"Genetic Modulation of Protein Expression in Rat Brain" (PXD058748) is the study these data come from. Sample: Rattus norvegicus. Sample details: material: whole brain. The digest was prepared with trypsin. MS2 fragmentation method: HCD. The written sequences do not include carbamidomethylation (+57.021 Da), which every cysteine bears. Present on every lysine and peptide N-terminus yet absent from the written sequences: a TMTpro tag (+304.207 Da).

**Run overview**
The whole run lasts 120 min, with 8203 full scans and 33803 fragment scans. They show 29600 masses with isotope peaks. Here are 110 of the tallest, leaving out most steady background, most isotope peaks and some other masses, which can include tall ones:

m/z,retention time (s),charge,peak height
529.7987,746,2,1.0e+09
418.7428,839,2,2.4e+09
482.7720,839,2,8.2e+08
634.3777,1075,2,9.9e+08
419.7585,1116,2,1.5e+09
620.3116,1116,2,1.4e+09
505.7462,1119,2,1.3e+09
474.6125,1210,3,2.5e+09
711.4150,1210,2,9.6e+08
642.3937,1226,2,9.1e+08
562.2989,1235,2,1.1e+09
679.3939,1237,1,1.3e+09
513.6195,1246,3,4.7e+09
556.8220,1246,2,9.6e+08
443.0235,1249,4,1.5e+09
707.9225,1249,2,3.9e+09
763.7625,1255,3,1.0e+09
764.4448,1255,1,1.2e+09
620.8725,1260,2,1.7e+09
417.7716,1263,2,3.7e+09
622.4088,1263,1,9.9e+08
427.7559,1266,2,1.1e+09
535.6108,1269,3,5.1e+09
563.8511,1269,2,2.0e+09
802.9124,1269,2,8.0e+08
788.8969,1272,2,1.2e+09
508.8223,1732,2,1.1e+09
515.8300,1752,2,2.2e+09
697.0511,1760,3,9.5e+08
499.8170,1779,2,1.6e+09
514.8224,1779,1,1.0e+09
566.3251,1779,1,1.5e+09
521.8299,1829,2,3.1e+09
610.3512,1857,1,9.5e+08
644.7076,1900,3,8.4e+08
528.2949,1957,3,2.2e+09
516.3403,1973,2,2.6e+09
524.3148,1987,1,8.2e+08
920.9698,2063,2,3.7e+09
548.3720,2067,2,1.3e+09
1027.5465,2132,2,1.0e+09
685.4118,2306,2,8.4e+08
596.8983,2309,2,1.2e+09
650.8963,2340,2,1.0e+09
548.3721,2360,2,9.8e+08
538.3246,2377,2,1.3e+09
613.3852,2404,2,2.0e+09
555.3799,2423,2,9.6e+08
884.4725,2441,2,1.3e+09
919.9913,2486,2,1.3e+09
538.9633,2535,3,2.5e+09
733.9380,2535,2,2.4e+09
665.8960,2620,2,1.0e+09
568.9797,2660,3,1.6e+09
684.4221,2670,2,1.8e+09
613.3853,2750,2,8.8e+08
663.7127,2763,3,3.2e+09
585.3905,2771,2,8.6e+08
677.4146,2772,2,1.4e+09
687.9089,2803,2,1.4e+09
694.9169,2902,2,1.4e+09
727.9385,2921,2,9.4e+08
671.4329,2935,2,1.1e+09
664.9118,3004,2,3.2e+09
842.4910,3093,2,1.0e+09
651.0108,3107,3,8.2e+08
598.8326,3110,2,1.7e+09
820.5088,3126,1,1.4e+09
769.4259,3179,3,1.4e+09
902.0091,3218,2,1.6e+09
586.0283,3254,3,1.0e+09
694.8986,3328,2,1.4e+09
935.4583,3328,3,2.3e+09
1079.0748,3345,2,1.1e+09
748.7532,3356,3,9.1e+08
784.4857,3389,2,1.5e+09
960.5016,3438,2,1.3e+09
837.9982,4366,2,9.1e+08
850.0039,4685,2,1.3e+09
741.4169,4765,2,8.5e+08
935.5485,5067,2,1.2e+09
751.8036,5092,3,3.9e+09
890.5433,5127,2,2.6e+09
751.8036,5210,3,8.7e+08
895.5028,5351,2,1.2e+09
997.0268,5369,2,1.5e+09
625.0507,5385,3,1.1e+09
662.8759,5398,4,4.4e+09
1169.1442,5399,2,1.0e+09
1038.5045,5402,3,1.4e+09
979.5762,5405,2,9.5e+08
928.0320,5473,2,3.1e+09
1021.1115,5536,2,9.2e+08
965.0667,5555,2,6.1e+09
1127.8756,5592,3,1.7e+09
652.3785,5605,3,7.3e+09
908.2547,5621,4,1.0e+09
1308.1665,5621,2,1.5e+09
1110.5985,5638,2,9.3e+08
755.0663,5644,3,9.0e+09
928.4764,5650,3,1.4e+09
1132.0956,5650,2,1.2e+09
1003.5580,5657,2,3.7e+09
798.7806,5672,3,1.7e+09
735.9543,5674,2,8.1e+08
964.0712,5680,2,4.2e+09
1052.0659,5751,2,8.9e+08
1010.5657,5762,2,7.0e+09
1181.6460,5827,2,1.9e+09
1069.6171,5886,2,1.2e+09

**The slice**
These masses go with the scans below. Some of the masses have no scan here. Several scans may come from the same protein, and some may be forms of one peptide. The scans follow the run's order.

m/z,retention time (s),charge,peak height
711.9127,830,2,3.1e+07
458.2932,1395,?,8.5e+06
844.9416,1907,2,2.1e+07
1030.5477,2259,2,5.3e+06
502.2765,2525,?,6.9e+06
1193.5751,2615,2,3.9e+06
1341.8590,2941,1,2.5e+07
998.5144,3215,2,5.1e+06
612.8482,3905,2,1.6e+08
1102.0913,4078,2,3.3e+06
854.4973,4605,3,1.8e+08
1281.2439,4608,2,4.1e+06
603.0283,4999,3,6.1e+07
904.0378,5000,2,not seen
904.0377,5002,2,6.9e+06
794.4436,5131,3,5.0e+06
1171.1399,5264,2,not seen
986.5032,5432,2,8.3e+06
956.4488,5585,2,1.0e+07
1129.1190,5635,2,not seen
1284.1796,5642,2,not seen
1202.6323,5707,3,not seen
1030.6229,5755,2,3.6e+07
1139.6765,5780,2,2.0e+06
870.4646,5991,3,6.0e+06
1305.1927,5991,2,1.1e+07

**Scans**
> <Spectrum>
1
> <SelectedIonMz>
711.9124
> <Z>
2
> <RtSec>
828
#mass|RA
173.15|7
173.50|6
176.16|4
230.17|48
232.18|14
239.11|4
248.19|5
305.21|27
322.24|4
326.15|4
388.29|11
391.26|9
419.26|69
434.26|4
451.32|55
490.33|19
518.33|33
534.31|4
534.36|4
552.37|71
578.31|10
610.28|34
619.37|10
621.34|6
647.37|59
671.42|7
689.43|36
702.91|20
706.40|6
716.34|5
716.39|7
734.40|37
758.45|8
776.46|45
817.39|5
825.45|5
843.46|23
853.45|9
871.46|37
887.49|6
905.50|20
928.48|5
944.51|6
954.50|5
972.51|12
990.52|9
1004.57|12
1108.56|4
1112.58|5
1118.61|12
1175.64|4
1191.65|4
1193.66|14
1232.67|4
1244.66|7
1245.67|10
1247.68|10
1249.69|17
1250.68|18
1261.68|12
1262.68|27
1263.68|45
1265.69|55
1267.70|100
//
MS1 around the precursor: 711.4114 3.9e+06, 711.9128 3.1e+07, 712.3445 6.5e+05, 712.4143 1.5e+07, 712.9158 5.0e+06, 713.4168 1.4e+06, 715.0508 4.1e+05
Likeliest peptide: NVESHTK
Chance of being right: 0.99
Other possibilities: none in contention
Protein: Dolichyl-diphosphooligosaccharide--protein glycosyltransferase subunit 1 (Rpn1, P07153)
Matched peaks:
y2: 552.37
b1: 419.26
b3: 647.37
y1: 451.32
y4: 776.46
b5: 871.46
b4: 734.40
y3: 689.43
b2: 518.33
whole tag: 305.21
a5: 843.46
p-H2O(2+): 702.91
y5: 905.50
a2: 490.33
y6: 1004.57
b6: 972.51
a3: 619.37
a1: 391.26
b5-H2O: 853.45
y4-H2O: 758.45
y3-H2O: 671.42
b4-H2O: 716.39
a4: 706.40
y5-H2O: 887.49
a6: 944.51
b6-H2O: 954.50
HT internal: 239.11
SHT internal: 326.15
y2-H2O: 534.36

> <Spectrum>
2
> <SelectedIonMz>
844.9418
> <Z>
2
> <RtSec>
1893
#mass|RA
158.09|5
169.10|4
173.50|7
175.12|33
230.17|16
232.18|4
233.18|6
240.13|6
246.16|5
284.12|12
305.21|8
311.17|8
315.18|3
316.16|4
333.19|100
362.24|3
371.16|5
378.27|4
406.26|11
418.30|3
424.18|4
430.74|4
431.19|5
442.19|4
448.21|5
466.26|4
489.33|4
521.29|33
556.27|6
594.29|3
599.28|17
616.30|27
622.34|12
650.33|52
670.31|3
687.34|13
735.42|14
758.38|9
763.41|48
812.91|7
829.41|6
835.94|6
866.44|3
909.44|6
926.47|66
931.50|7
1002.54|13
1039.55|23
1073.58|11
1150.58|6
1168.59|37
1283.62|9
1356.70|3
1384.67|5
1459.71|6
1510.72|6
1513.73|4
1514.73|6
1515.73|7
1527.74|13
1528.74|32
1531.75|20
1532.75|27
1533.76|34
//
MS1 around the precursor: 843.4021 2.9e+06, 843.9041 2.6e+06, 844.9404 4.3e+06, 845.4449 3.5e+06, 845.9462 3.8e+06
Likeliest peptide: TDELPAAAPADSAR
Chance of being right: 0.99
Other possibilities: none in contention
Protein: Clustered mitochondria protein homolog (Cluh, A0A0U1RRV5)
Matched peaks:
y3: 333.19
y10: 926.47
b3: 650.33
b4: 763.41
y12: 1168.59
y1: 175.12
b2: 521.29
y6: 616.30
y11: 1039.55
y6-NH3: 599.28
a4: 735.42
y7: 687.34
b7: 1002.54
a3: 622.34
PAD internal: 284.12
b8: 1073.58
b1: 406.26
y13: 1283.62
y8: 758.38
PAAA internal: 311.17
whole tag: 305.21
b6: 931.50
y12-H2O: 1150.58
PAA internal: 240.13
p-H2O(2+): 835.94
y10-NH3: 909.44
y9: 829.41
y1-NH3: 158.09
y4: 448.21
y4-NH3: 431.19
PADS internal: 371.16
y2: 246.16
PA internal: 169.10
PADSA internal: 442.19
y3-NH3: 316.16
a1: 378.27
y7-NH3: 670.31
b11: 1356.70
y3-H2O: 315.18

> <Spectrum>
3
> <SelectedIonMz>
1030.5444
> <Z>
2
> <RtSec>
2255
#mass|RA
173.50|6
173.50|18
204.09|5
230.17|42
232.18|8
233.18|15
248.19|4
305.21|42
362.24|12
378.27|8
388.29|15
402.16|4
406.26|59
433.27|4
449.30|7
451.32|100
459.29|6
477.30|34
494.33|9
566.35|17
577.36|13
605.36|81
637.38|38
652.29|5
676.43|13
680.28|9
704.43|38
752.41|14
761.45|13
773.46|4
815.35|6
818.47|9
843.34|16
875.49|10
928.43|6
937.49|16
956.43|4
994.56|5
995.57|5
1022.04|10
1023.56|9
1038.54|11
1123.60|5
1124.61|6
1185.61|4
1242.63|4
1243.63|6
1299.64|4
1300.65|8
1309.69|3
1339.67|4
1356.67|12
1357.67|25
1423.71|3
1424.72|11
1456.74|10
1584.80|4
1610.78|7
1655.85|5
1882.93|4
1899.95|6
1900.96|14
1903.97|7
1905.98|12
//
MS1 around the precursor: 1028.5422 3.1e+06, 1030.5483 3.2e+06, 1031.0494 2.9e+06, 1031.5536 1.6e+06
Likeliest peptide: TAQVGGGFTGQDADK
Chance of being right: 0.99
Other possibilities: none in contention
Protein: Inositol 1,4,5-trisphosphate-gated calcium channel ITPR2 (Itpr2, P29995)
Matched peaks:
y1: 451.32
b3: 605.36
b1: 406.26
whole tag: 305.21
y3: 637.38
b4: 704.43
b2: 477.30
y2: 566.35
y6: 937.49
y4: 752.41
a4: 676.43
b5: 761.45
a3: 577.36
y11: 1356.67
y7: 1038.54
b7: 875.49
p-NH3(2+): 1022.04
b6: 818.47
a1: 378.27
a2: 449.30
b2-H2O: 459.29
b9+i: 1124.61
b9: 1123.60
y8: 1185.61
y9: 1242.63
y10: 1299.64
TGQD internal: 402.16
b12: 1423.71

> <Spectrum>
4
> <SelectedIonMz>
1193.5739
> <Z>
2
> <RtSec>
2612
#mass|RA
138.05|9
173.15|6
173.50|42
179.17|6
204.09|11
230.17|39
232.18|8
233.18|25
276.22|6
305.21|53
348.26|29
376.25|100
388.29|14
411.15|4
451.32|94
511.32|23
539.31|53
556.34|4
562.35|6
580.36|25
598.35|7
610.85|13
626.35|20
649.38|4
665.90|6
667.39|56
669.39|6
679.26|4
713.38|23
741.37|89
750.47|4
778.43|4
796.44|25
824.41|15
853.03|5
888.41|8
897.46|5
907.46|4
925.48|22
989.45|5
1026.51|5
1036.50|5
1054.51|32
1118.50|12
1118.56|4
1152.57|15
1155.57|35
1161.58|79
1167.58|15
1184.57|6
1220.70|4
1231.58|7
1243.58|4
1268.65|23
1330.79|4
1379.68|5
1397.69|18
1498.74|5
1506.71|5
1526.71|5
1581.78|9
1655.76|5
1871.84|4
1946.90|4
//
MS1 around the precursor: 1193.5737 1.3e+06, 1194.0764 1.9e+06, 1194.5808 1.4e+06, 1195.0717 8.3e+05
Likeliest peptide: AYSDM[+15.9949]TELTEEESEK
Chance of being right: 0.99
Other possibilities: none in contention
Protein: Regulator of microtubule dynamics protein 3 (Rmdn3, Q66H15)
Matched peaks:
b1: 376.25
y1: 451.32
b4: 741.37
p-CH4SO(2+): 1161.58
y3: 667.39
whole tag: 305.21
b2: 539.31
y7: 1155.57
b7-CH4SO: 1054.51
a1: 348.26
y2: 580.36
y4: 796.44
a4: 713.38
a2: 511.32
y8: 1268.65
y5: 925.48
b3: 626.35
y9: 1397.69
b5-CH4SO: 824.41
b8-CH4SO: 1167.58
b7: 1118.50
y11-CH4SO: 1581.78
b5: 888.41
a3: 598.35
b8: 1231.58
p-H2O(2+): 1184.57
y2-H2O: 562.35
b6: 989.45
b12-CH4SO: 1655.76
y9-H2O: 1379.68
y10: 1498.74
b11-CH4SO: 1526.71
b14-CH4SO: 1871.84
y14-CH4SO: 1946.90
y3-H2O: 649.38
y4-H2O: 778.43

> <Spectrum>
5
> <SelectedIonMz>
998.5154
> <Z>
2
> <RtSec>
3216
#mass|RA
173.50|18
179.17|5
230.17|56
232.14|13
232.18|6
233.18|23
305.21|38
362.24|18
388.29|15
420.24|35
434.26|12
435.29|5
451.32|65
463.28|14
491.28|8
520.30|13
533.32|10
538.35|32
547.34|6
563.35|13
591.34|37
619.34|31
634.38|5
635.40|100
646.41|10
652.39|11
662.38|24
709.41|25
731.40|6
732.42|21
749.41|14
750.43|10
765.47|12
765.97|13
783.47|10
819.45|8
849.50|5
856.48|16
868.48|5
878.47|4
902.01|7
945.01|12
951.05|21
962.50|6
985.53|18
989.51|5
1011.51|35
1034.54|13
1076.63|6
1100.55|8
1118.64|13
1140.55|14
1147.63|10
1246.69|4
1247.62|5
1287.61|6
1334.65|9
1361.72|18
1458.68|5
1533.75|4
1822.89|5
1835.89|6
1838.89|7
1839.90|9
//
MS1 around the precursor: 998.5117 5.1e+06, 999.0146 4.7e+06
Likeliest peptide: GTGAASFDEFGNSK
Chance of being right: 0.99
Other possibilities: none in contention
Protein: Transcription initiation factor IIB (Gtf2b, P62916)
Matched peaks:
y1: 451.32
whole tag: 305.21
b4: 591.34
b8: 1011.51
y2: 538.35
y4: 709.41
b5: 662.38
b1: 362.24
y6: 985.53
y5: 856.48
b2: 463.28
b9: 1140.55
b6: 749.41
b3: 520.30
a4: 563.35
y3: 652.39
y9: 1334.65
y7: 1100.55
b10: 1287.61
b6-H2O: 731.40
p-H2O(2+): 989.51
y8: 1247.62
y3-H2O: 634.38
a2: 435.29
b12: 1458.68
y12: 1533.75
b7-H2O: 878.47

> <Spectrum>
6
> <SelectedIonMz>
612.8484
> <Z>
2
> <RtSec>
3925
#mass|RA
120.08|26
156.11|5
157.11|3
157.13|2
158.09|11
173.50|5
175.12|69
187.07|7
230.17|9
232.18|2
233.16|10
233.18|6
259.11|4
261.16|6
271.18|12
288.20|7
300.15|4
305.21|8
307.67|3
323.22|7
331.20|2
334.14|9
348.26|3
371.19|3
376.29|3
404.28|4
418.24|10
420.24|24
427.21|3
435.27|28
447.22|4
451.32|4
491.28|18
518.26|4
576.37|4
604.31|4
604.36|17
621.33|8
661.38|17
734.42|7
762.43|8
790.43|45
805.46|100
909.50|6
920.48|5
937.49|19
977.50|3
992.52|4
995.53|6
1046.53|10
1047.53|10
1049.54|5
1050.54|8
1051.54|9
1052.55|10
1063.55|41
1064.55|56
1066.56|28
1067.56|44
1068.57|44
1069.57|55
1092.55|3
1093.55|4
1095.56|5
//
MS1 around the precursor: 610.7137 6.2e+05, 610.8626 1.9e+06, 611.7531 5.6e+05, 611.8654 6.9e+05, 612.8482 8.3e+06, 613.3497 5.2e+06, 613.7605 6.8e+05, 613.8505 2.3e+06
Likeliest peptide: DAIGEFIR
Chance of being right: 0.99
Other possibilities: none in contention
Protein: Ras/Rap GTPase-activating protein SynGAP (Syngap1, Q9QUH6)
Matched peaks:
y7: 805.46
y1: 175.12
b5: 790.43
y3: 435.27
imm. F: 120.08
b1: 420.24
b6: 937.49
b2: 491.28
b4: 661.38
b3: 604.36
y2-NH3: 271.18
y1-NH3: 158.09
FI-CO internal: 233.16
y3-NH3: 418.24
GEF internal: 334.14
y5: 621.33
a5: 762.43
whole tag: 305.21
y2: 288.20
y6: 734.42
GE internal: 187.07
a6: 909.50
FI internal: 261.16
a3: 576.37
IGE internal: 300.15
y5-NH3: 604.31
IGEF internal: 447.22
AIGE internal: 371.19
y1-H2O: 157.11

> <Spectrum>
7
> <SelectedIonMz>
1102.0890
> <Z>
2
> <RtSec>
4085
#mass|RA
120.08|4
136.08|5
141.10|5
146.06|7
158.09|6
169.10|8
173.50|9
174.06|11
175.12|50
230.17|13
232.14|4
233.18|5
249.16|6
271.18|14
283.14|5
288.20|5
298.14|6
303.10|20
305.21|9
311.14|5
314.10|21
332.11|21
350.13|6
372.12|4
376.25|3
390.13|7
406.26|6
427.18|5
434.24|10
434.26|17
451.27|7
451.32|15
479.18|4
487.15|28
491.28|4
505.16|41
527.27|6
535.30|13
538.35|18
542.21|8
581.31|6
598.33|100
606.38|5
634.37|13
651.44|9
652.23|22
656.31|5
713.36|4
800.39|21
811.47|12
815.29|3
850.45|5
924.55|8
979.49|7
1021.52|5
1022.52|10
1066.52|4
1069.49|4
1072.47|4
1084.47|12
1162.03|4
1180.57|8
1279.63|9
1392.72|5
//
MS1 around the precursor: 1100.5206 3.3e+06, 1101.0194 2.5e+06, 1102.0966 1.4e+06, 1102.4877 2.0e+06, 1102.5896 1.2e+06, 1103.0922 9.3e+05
Likeliest peptide: ETVSEESNVLCLSK
Chance of being right: 0.99
Other possibilities: none in contention
Protein: Elongation factor 2 (Eef2, P05197)
Matched peaks:
y2: 538.35
b1: 434.26
y1: 451.32
b3: 634.37
b2: 535.30
y4: 811.47
whole tag: 305.21
y3: 651.44
b9: 1279.63
y5: 924.55
b8: 1180.57
b6: 979.49
a1: 406.26
a3: 606.38
b10: 1392.72
b5: 850.45
b7: 1066.52

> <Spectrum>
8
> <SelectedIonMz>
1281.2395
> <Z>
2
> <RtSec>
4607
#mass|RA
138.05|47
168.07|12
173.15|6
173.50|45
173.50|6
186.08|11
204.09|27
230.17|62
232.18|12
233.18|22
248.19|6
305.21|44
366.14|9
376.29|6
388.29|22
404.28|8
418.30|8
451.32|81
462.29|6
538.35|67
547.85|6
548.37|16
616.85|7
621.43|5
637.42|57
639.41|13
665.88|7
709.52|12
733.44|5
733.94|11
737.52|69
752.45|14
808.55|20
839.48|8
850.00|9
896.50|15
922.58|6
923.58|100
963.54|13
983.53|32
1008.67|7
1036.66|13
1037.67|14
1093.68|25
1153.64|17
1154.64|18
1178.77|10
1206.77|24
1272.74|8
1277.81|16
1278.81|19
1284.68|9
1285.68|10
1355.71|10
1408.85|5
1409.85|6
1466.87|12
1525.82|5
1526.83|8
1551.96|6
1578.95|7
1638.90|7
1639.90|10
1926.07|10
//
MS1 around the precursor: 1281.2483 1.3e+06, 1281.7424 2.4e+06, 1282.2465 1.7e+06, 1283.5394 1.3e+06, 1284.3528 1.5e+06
Likeliest peptide: KADIGIAMGISGSDVSK
Chance of being right: 0.99
Other possibilities: none in contention
Protein: Sodium/potassium-transporting ATPase subunit alpha-2 (Atp1a2, P06686)
Matched peaks:
b3: 923.58
y1: 451.32
b1: 737.52
y2: 538.35
y3: 637.42
whole tag: 305.21
y7: 983.53
b5: 1093.68
b6: 1206.77
b2: 808.55
b7+i: 1278.81
y9+i: 1154.64
y9: 1153.64
b7: 1277.81
y6: 896.50
y4: 752.45
b4+i: 1037.67
b4: 1036.66
a1: 709.52
a6: 1178.77
y11: 1355.71
y14+i: 1639.90
y10+i: 1285.68
y10: 1284.68
p-NH3(2+): 1272.74
y13+i: 1526.83
y5: 839.48
b10: 1578.95
a4: 1008.67
y14: 1638.90
b8+i: 1409.85
y13: 1525.82
b9(2+): 733.44
b8: 1408.85

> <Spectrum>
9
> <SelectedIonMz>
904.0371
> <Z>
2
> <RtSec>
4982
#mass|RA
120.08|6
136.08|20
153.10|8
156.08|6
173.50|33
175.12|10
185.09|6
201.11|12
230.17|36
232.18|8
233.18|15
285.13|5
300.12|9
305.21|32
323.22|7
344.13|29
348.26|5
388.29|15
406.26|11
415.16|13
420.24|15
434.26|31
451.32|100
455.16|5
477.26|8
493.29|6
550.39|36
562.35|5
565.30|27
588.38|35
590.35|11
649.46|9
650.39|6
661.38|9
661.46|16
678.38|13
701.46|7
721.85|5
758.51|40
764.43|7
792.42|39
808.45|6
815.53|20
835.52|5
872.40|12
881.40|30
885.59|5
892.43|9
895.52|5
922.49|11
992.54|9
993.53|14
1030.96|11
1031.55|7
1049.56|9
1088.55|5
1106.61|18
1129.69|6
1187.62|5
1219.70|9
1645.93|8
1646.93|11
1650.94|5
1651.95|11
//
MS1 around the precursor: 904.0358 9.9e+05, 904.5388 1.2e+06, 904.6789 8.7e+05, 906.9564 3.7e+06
Likeliest peptide: DGLAFNALIHK
Chance of being right: 0.99
Other possibilities: none in contention
Protein: Spectrin beta chain (LOC314251, A6HCB4)
Matched peaks:
y1: 451.32
y2: 588.38
whole tag: 305.21
b8: 1106.61
b1: 420.24
b7: 993.53
b3: 590.35
b6: 922.49
b9: 1219.70
b4: 661.38
b2: 477.26
y3: 701.46
b5: 808.45
imm. F: 120.08
p-NH3(2+): 895.52
a3: 562.35
y5: 885.59

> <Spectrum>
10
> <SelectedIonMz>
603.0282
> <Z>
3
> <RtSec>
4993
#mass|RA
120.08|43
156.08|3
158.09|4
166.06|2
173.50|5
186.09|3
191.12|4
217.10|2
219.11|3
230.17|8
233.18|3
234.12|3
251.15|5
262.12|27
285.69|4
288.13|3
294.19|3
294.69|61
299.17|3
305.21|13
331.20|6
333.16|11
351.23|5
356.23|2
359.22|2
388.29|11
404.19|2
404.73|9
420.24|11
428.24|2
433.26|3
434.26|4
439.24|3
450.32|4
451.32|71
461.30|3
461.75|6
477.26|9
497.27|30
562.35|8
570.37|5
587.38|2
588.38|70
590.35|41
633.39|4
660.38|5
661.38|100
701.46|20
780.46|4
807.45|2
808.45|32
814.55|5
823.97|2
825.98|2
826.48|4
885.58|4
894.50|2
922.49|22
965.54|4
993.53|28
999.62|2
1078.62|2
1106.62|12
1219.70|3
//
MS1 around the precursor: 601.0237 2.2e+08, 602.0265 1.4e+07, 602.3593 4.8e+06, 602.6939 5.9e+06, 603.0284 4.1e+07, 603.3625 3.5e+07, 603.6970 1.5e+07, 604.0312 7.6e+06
Same neutral mass as scan 9, at another charge and at about the same time. Shared peaks include scan 9's b6, b7, b8, b9, y1, y2, y3 and y5.
Likeliest peptide: DGLAFNALIHK
Chance of being right: 0.99
Other possibilities: none in contention
Protein: Spectrin beta chain (LOC314251, A6HCB4)
Matched peaks:
b4: 661.38
y1: 451.32
y2: 588.38
y2(2+): 294.69
imm. F: 120.08
b3: 590.35
b5: 808.45
b7: 993.53
FN internal: 262.12
b6: 922.49
y3: 701.46
whole tag: 305.21
b8: 1106.62
b1: 420.24
AFN internal: 333.16
b2: 477.26
a3: 562.35
y3(2+): 351.23
y4: 814.55
IH internal: 251.15
y2-H2O: 570.37
NA-CO internal: 158.09
a7: 965.54
a5: 780.46
AF-CO internal: 191.12
a4: 633.39
y5: 885.58
FN-CO internal: 234.12
NA internal: 186.09
NAL internal: 299.17
b9: 1219.70
AF internal: 219.11
a6: 894.50
a8: 1078.62
y6: 999.62
AFNA internal: 404.19

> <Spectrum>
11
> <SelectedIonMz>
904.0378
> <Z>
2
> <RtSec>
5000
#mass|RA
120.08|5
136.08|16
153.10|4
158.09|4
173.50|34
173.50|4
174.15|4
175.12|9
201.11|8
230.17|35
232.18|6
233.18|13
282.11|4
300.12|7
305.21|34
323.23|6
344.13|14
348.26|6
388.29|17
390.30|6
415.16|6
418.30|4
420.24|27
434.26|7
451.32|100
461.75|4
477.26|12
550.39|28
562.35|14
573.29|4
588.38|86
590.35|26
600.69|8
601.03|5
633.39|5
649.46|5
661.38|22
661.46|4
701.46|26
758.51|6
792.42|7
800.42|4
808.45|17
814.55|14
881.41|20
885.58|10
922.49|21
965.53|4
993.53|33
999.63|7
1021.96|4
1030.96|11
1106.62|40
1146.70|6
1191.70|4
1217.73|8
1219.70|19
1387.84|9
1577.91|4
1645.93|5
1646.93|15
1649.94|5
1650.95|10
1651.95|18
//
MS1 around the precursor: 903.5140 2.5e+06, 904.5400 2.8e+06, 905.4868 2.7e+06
Same precursor as scan 9 and at about the same time. Recurring here: scan 9's b6, b7, b8, b9, y1, y2, y3 and y5.
Likeliest peptide: DGLAFNALIHK
Chance of being right: 0.99
Other possibilities: none in contention
Protein: Spectrin beta chain (LOC314251, A6HCB4)
Matched peaks:
y1: 451.32
y2: 588.38
b8: 1106.62
whole tag: 305.21
b7: 993.53
b1: 420.24
b3: 590.35
y3: 701.46
b4: 661.38
b6: 922.49
b9: 1219.70
b5: 808.45
a3: 562.35
y4: 814.55
b2: 477.26
y5: 885.58
y10: 1387.84
y8: 1217.73
y6: 999.63
y7: 1146.70
imm. F: 120.08
a4: 633.39
a7: 965.53
a9: 1191.70

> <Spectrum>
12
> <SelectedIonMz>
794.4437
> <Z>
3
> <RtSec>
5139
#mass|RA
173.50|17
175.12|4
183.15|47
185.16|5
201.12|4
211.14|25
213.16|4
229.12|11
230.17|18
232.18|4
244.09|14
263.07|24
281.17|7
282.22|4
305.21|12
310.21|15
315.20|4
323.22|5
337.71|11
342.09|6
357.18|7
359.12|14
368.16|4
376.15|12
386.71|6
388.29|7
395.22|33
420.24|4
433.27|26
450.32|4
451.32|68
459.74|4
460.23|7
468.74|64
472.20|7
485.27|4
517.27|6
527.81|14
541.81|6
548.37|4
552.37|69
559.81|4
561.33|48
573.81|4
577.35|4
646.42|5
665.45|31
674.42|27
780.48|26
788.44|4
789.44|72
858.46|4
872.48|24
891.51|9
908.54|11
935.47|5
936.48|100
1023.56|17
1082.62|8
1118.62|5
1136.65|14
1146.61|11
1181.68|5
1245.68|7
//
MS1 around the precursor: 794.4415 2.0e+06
Likeliest peptide: QQLDM[+15.9949]PLVLDQDLTK
Chance of being right: 0.99
Other possibilities: none in contention
Protein: Olfactory marker protein (Omp, P08523)
Matched peaks:
b5: 936.48
b4: 789.44
y2: 552.37
y1: 451.32
b2: 561.33
PL-CO internal: 183.15
y3: 665.45
b3: 674.42
y4: 780.48
b1: 433.27
PL internal: 211.14
b5-CH4SO: 872.48
DM[+15.9949] internal: 263.07
y6: 1023.56
PLV internal: 310.21
DQ internal: 244.09
y7: 1136.65
DQD internal: 359.12
whole tag: 305.21
LDM[+15.9949] internal: 376.15
LD internal: 229.12
b7: 1146.61
y5: 908.54
y5-NH3: 891.51
b7-CH4SO: 1082.62
LDQD internal: 472.20
b8: 1245.68
QLD internal: 357.18
a7: 1118.62
b8-CH4SO: 1181.68
LV-CO internal: 185.16
a3: 646.42
LD-CO internal: 201.12
p-H2O(3+): 788.44
LV internal: 213.16

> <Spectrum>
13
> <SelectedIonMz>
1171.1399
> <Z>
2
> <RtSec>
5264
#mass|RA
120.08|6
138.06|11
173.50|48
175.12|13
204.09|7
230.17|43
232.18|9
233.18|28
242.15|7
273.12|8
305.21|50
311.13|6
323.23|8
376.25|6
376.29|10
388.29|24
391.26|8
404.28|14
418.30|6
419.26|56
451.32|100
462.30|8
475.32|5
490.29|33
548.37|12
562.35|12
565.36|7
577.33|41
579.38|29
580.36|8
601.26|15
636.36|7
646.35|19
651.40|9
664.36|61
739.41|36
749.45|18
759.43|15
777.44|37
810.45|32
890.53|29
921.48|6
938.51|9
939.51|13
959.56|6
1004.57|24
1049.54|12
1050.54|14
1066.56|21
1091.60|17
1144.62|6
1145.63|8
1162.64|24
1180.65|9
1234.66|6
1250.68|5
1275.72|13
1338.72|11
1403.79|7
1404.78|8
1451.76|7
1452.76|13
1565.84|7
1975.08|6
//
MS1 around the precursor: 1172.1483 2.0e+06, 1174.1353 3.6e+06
Likeliest peptide: NASSILNSAIQQACQK
Chance of being right: 0.99
Other possibilities: none in contention
Protein: A-kinase anchor protein SPHKAP (Sphkap, P0C6C0)
Matched peaks:
y1: 451.32
b4: 664.36
b1: 419.26
whole tag: 305.21
b3: 577.33
b5: 777.44
y3: 739.41
b2: 490.29
y4: 810.45
b6: 890.53
y2: 579.38
b9: 1162.64
b7: 1004.57
y6: 1066.56
b4-H2O: 646.35
a5: 749.45
b8: 1091.60
b5-H2O: 759.43
y6-NH3+i: 1050.54
b10: 1275.72
y6-NH3: 1049.54
y2-NH3: 562.35
y5: 938.51
a2: 462.30
b9-H2O+i: 1145.63
b11+i: 1404.78
a1: 391.26
NSA internal: 273.12
IQ internal: 242.15
b11: 1403.79
a4: 636.36
y10: 1451.76
b9-H2O: 1144.62
y5-NH3: 921.48
y8: 1250.68

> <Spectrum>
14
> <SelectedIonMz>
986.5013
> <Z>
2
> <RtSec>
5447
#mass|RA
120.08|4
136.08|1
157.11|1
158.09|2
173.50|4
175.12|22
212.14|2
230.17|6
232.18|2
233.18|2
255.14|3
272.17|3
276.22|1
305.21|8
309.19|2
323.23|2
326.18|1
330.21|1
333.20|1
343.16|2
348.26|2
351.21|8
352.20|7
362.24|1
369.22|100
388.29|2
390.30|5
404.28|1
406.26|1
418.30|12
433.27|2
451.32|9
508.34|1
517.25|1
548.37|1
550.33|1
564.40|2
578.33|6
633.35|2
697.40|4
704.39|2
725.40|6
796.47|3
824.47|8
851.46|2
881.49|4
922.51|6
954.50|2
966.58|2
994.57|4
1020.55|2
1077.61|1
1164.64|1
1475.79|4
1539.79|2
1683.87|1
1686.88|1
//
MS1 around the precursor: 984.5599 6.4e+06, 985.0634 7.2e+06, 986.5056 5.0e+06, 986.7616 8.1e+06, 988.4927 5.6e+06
Likeliest peptide: LCFVGLM[+15.9949]SM[+15.9949]IDPPR
Chance of being right: 0.99
Other possibilities: none in contention
Protein: Sodium/potassium-transporting ATPase subunit alpha-2 (Atp1a2, P06686) (or a close relative)
Matched peaks:
y3: 369.22
y1: 175.12
b1: 418.30
whole tag: 305.21
b4: 824.47
y3-H2O: 351.21
y3-NH3: 352.20
b3: 725.40
b2: 578.33
a1: 390.30
b6: 994.57
imm. F: 120.08
b5: 881.49
a3: 697.40
y2-NH3: 255.14
a4: 796.47
y2: 272.17
p-CH4SO(2+): 954.50
y1-NH3: 158.09
b11-CH4SO: 1539.79
a6: 966.58
a2: 550.33
b7-CH4SO: 1077.61
b8-CH4SO: 1164.64
y1-H2O: 157.11

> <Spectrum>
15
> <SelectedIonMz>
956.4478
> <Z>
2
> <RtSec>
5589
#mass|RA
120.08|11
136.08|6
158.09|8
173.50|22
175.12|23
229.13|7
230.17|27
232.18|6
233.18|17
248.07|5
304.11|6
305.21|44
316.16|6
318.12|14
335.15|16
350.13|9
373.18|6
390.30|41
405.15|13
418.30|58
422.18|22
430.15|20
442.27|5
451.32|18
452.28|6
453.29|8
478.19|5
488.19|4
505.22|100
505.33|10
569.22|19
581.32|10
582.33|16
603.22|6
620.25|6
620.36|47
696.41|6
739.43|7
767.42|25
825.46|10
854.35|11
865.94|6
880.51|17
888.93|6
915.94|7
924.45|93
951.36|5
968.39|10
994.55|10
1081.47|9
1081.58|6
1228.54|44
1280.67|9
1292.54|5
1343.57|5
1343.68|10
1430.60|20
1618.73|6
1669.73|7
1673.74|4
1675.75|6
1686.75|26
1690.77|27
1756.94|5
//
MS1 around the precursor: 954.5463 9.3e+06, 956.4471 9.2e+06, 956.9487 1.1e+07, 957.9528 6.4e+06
Likeliest peptide: ISDFLNSFDM[+15.9949]SCR
Chance of being right: 0.99
Other possibilities: none in contention
Protein: Protein BRICK1 (Brk1, A6IBT1)
Matched peaks:
y4-CH4SO: 505.22
p-CH4SO(2+): 924.45
b1: 418.30
b3: 620.36
whole tag: 305.21
y10-CH4SO: 1228.54
a1: 390.30
b4: 767.42
y1: 175.12
y3: 422.18
y12-CH4SO: 1430.60
y4: 569.22
b5: 880.51
y2: 335.15
y2-NH3: 318.12
y3-NH3: 405.15
imm. F: 120.08
y7-CH4SO: 854.35
b2: 505.33
b9: 1343.68
b6: 994.55
y8-CH4SO: 968.39
y9-CH4SO: 1081.47
SDF internal: 350.13
y1-NH3: 158.09
a4: 739.43
y5-CH4SO: 620.25
b7: 1081.58
y11-CH4SO: 1343.57
y10: 1292.54

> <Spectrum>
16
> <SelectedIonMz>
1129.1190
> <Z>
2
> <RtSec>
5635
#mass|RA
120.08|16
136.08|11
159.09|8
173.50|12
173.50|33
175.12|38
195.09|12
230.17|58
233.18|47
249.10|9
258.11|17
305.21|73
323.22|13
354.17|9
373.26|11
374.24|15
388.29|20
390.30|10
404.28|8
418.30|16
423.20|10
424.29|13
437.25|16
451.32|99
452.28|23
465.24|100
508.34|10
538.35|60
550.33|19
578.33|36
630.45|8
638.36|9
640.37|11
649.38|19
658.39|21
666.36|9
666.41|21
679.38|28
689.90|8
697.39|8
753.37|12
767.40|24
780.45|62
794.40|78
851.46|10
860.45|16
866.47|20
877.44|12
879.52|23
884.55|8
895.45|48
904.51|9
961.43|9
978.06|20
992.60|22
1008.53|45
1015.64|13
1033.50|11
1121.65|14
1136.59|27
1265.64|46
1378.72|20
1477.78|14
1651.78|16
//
Likeliest peptide: CITDTLQELVNQSK
Chance of being right: 0.99
Other possibilities: none in contention
Protein: Nuclear pore complex protein Nup155 (Nup155, P37199)
Matched peaks:
b1: 465.24
y1: 451.32
b4: 794.40
whole tag: 305.21
y4: 780.45
y2: 538.35
b5: 895.45
b8: 1265.64
b6: 1008.53
b2: 578.33
b3: 679.38
b7: 1136.59
y5: 879.52
y6: 992.60
y3: 666.41
b9: 1378.72
a2: 550.33
y3-NH3: 649.38
QE internal: 258.11
a1: 437.25
y7: 1121.65
b10: 1477.78
b5-H2O: 877.44
Apparently also in the isolation window: FWEVISDEHGIDPSGNYVGDSDLQLER, 3+, precursor 1127.87. Ions: y1 175.12, b2 638.36, y5 658.39, b3 767.40, y7 860.45, b4 866.47

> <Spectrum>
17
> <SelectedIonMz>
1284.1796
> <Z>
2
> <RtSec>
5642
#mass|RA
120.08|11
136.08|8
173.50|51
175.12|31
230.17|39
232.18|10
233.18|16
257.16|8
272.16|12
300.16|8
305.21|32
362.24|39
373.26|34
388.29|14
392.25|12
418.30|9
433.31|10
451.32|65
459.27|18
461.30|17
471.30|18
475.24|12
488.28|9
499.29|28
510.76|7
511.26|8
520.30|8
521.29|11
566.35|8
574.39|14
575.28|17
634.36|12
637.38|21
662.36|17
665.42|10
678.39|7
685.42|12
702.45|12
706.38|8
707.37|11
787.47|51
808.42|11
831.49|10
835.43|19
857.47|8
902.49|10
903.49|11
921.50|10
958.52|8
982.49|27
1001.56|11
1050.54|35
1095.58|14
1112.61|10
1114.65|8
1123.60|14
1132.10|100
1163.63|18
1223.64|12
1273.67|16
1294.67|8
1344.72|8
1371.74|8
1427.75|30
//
Likeliest peptide: GGTWEFLQAPAFTGYGEK
Chance of being right: 0.99
Other possibilities: none in contention
Protein: Sortilin-related receptor (Sorl1, P0DSP1)
Matched peaks:
y1: 451.32
b1: 362.24
whole tag: 305.21
b6: 982.49
y3: 637.38
b5: 835.43
y9: 1273.67
b7: 1095.58
b8: 1223.64
imm. F: 120.08
y1-H2O: 433.31
b4: 706.38
y10: 1344.72
b3: 520.30
y5: 857.47
y6: 958.52
imm. Y: 136.08
b9: 1294.67
a4: 678.39

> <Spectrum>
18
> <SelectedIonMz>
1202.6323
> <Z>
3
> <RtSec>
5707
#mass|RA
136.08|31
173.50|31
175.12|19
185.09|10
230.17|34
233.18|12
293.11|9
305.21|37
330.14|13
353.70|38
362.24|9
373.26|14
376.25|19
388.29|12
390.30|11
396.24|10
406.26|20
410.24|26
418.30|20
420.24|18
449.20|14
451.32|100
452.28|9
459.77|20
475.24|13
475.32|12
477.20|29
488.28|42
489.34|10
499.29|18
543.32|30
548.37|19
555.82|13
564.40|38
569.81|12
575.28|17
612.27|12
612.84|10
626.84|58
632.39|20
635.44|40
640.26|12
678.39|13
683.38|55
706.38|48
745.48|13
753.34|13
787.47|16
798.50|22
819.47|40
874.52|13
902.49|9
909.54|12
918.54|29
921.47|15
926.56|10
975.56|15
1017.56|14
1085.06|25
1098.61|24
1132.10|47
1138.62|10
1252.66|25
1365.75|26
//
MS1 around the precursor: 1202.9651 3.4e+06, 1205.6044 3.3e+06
Likeliest peptide: THYIVGYNLPSYEYLYNLGDQYALK
Chance of being right: 0.99
Other possibilities: none in contention
Protein: Dolichyl-diphosphooligosaccharide--protein glycosyltransferase subunit 1 (Rpn1, P07153)
Matched peaks:
y1: 451.32
b8(2+): 626.84
b9(2+): 683.38
b3: 706.38
b6(2+): 488.28
y3: 635.44
b4: 819.47
b3(2+): 353.70
y2: 564.40
whole tag: 305.21
imm. Y: 136.08
b2: 543.32
PSYE internal: 477.20
b5: 918.54
b4(2+): 410.24
b9: 1365.75
b8: 1252.66
y7: 1098.61
y4: 798.50
b1: 406.26
b5(2+): 459.77
b6: 975.56
b13(2+): 921.47
a3: 678.39
PSYEYL internal: 753.34
b7(2+): 569.81
y5-NH3: 909.54
PSYEY internal: 640.26
PS internal: 185.09
y5: 926.56
b7: 1138.62
YE internal: 293.11

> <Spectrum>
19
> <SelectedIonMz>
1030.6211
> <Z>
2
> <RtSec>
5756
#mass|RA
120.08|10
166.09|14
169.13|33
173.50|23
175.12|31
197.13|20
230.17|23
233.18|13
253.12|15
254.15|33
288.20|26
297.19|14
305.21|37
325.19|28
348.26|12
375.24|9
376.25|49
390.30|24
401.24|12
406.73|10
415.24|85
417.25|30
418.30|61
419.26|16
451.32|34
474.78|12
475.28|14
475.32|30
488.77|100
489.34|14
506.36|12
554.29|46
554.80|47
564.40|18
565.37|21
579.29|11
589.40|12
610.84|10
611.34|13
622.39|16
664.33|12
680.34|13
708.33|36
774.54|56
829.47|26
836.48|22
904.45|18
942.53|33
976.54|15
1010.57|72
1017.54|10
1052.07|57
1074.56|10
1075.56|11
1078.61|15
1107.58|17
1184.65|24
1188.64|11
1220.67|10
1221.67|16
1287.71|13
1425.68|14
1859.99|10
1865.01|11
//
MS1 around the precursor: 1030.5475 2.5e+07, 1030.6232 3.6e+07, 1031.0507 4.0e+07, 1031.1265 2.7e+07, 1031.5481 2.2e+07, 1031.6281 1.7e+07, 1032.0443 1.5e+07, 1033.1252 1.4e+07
Likeliest peptide: NCEPVIGLVPILK
Chance of being right: 0.90
Other possibilities: none in contention
Protein: Small ribosomal subunit protein uS7m (Mrps7, Q5I0K8)
Matched peaks:
y4: 774.54
whole tag: 305.21
b3: 708.33
y1: 451.32
y2: 564.40
b5: 904.45
b1: 419.26
a3: 680.34
b7+i: 1075.56
b2: 579.29
b7: 1074.56
b6: 1017.54

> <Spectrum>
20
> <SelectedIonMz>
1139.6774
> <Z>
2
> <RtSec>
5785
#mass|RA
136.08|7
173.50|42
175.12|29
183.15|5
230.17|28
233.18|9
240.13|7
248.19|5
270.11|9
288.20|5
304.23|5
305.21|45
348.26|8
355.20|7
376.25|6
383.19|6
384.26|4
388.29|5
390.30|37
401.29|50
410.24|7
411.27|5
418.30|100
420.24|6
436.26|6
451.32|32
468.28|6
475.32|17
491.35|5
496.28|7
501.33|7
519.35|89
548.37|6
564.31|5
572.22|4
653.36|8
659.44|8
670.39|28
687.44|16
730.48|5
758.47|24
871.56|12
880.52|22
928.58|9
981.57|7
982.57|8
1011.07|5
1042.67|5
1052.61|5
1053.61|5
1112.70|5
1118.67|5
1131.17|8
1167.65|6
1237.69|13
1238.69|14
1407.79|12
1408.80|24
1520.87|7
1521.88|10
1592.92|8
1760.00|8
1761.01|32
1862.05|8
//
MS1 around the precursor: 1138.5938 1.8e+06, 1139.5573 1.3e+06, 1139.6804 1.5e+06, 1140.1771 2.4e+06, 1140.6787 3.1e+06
Likeliest peptide: LTPAAIGIANATPIPGDLLR
Chance of being right: 0.99
Other possibilities: none in contention
Protein: non-specific serine/threonine protein kinase (Ttbk2, A0A8I6AER0)
Matched peaks:
b1: 418.30
b2: 519.35
y3: 401.29
whole tag: 305.21
a1: 390.30
y1: 175.12
y6: 670.39
b5: 758.47
y8: 880.52
b4: 687.44
y12+i: 1238.69
y12: 1237.69
b6: 871.56
y14: 1407.79
y15+i: 1521.88
PGD internal: 270.11
b7: 928.58
y6-NH3: 653.36
y18: 1760.00
a4: 659.44
p-NH3(2+): 1131.17
y9+i: 982.57
y15: 1520.87
PGDLL internal: 496.28
y9: 981.57
PAA internal: 240.13
b2-H2O: 501.33
PAAIG internal: 410.24
IPGD internal: 383.19
b9: 1112.70
a2: 491.35
y10+i: 1053.61
a5: 730.48
y10: 1052.61
y2: 288.20
y3-NH3: 384.26

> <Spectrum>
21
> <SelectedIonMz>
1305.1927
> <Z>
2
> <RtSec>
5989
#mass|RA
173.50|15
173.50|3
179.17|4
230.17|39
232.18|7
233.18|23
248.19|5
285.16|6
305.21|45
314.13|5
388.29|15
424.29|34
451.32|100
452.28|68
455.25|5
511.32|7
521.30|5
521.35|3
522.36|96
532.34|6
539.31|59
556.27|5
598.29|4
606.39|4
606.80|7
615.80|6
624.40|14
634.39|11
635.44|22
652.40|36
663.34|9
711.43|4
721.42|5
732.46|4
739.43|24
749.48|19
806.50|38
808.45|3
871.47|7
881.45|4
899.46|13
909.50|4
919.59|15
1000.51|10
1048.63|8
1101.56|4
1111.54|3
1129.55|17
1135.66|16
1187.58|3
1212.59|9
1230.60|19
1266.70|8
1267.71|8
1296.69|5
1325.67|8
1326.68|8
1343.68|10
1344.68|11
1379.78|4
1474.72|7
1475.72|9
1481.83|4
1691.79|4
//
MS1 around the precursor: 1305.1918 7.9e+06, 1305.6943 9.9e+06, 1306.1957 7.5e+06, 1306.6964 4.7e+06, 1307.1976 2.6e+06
Likeliest peptide: FSLSCTETLMSELGNIAK
Chance of being right: 0.99
Other possibilities: none in contention
Protein: Guanine deaminase (Gda, Q9WTT6)
Matched peaks:
y1: 451.32
y2: 522.36
b1: 452.28
b2: 539.31
whole tag: 305.21
y5: 806.50
b3: 652.40
a1: 424.29
b4: 739.43
y3: 635.44
y4: 749.48
b8: 1230.60
b7: 1129.55
y8: 1135.66
y6: 919.59
a3: 624.40
b5: 899.46
b9+i: 1344.68
b3-H2O: 634.39
b9: 1343.68
b6: 1000.51
b10+i: 1475.72
b8-H2O: 1212.59
y9+i: 1267.71
b9-H2O+i: 1326.68
y9: 1266.70
y7: 1048.63
b9-H2O: 1325.67
a5: 871.47
b10: 1474.72
a2: 511.32
LGN internal: 285.16
b2-H2O: 521.30
b4-H2O: 721.42
p-NH3(2+): 1296.69
a7: 1101.56
y10: 1379.78
b5-H2O: 881.45
y4-NH3: 732.46
a4: 711.43
b7-H2O: 1111.54

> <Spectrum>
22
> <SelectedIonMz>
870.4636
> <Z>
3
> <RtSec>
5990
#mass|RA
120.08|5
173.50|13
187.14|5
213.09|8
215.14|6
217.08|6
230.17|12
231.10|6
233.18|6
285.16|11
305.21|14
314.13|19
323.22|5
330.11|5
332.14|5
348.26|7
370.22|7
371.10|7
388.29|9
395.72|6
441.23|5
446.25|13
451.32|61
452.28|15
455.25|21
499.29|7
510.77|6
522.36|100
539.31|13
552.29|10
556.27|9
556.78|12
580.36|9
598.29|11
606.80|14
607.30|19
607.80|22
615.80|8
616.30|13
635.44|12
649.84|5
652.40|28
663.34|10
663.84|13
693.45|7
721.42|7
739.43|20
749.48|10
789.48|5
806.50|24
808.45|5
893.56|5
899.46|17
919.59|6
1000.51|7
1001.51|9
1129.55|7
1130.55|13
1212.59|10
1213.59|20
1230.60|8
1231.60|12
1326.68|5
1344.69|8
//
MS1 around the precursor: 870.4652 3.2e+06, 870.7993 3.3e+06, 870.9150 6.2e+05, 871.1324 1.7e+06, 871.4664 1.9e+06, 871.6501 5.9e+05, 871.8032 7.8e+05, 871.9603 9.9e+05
Same neutral mass as scan 21, at another charge and at about the same time. Recurring here: scan 21's b7, b8, y1, y2, y3, y4, y5 and y6.
Likeliest peptide: FSLSCTETLMSELGNIAK
Chance of being right: 0.99
Other possibilities: none in contention
Protein: Guanine deaminase (Gda, Q9WTT6)
Matched peaks:
y2: 522.36
y1: 451.32
b3: 652.40
y5: 806.50
b4: 739.43
TET-H2O internal: 314.13
b5: 899.46
b1: 452.28
whole tag: 305.21
b2: 539.31
y3: 635.44
b8+i: 1231.60
LGN internal: 285.16
y4: 749.48
b8-H2O: 1212.59
TE-H2O internal: 213.09
b8: 1230.60
b6: 1000.51
b4-H2O: 721.42
b7: 1129.55
TE internal: 231.10
SE internal: 217.08
y6: 919.59
TL internal: 215.14
TL-CO internal: 187.14
imm. F: 120.08
y5-NH3: 789.48
TET internal: 332.14

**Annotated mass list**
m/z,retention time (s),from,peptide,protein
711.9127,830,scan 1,NVESHTK,Rpn1
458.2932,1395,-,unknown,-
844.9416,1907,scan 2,TDELPAAAPADSAR,Cluh
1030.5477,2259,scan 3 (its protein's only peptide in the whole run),TAQVGGGFTGQDADK,Itpr2 (rests on one peptide)
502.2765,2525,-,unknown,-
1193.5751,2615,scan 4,AYSDM[+15.9949]TELTEEESEK,Rmdn3
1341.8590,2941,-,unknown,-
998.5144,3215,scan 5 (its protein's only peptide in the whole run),GTGAASFDEFGNSK,Gtf2b (rests on one peptide)
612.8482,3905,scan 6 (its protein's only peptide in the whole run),DAIGEFIR,Syngap1 (rests on one peptide)
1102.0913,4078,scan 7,ETVSEESNVLCLSK,Eef2
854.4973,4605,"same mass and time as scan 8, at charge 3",KADIGIAMGISGSDVSK,Atp1a2
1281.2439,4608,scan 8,KADIGIAMGISGSDVSK,Atp1a2
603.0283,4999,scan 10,DGLAFNALIHK,Spectrin beta chain (A6HCB4)
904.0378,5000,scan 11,DGLAFNALIHK,Spectrin beta chain (A6HCB4)
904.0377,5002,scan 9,DGLAFNALIHK,Spectrin beta chain (A6HCB4)
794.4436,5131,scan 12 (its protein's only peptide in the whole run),QQLDM[+15.9949]PLVLDQDLTK,Omp (rests on one peptide)
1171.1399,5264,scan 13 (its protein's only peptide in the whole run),NASSILNSAIQQACQK,Sphkap (rests on one peptide)
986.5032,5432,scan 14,LCFVGLM[+15.9949]SM[+15.9949]IDPPR,Atp1a2 (or a close relative)
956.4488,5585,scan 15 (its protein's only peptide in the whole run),ISDFLNSFDM[+15.9949]SCR,Brk1 (rests on one peptide)
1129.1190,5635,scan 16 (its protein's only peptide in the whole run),CITDTLQELVNQSK,Nup155 (rests on one peptide)
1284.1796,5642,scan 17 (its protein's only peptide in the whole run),GGTWEFLQAPAFTGYGEK,Sorl1 (rests on one peptide)
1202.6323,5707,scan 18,THYIVGYNLPSYEYLYNLGDQYALK,Rpn1
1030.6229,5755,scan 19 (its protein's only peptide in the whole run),NCEPVIGLVPILK,Mrps7 (rests on one peptide)
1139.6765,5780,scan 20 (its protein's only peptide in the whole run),LTPAAIGIANATPIPGDLLR,Ttbk2 (rests on one peptide)
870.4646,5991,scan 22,FSLSCTETLMSELGNIAK,Gda
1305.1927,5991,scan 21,FSLSCTETLMSELGNIAK,Gda

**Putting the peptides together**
- Scans 1 and 18: 2 peptides of Dolichyl-diphosphooligosaccharide--protein glycosyltransferase subunit 1 (Rpn1, P07153). These scans cover residues 179-185 and 326-350 of its 605 residues.
- Scans 8 and 14: 2 peptides of Sodium/potassium-transporting ATPase subunit alpha-2 (Atp1a2, P06686). These scans cover residues 580-593 and 724-740 of its 1020 residues. 1 of the peptides could also come from a close relative.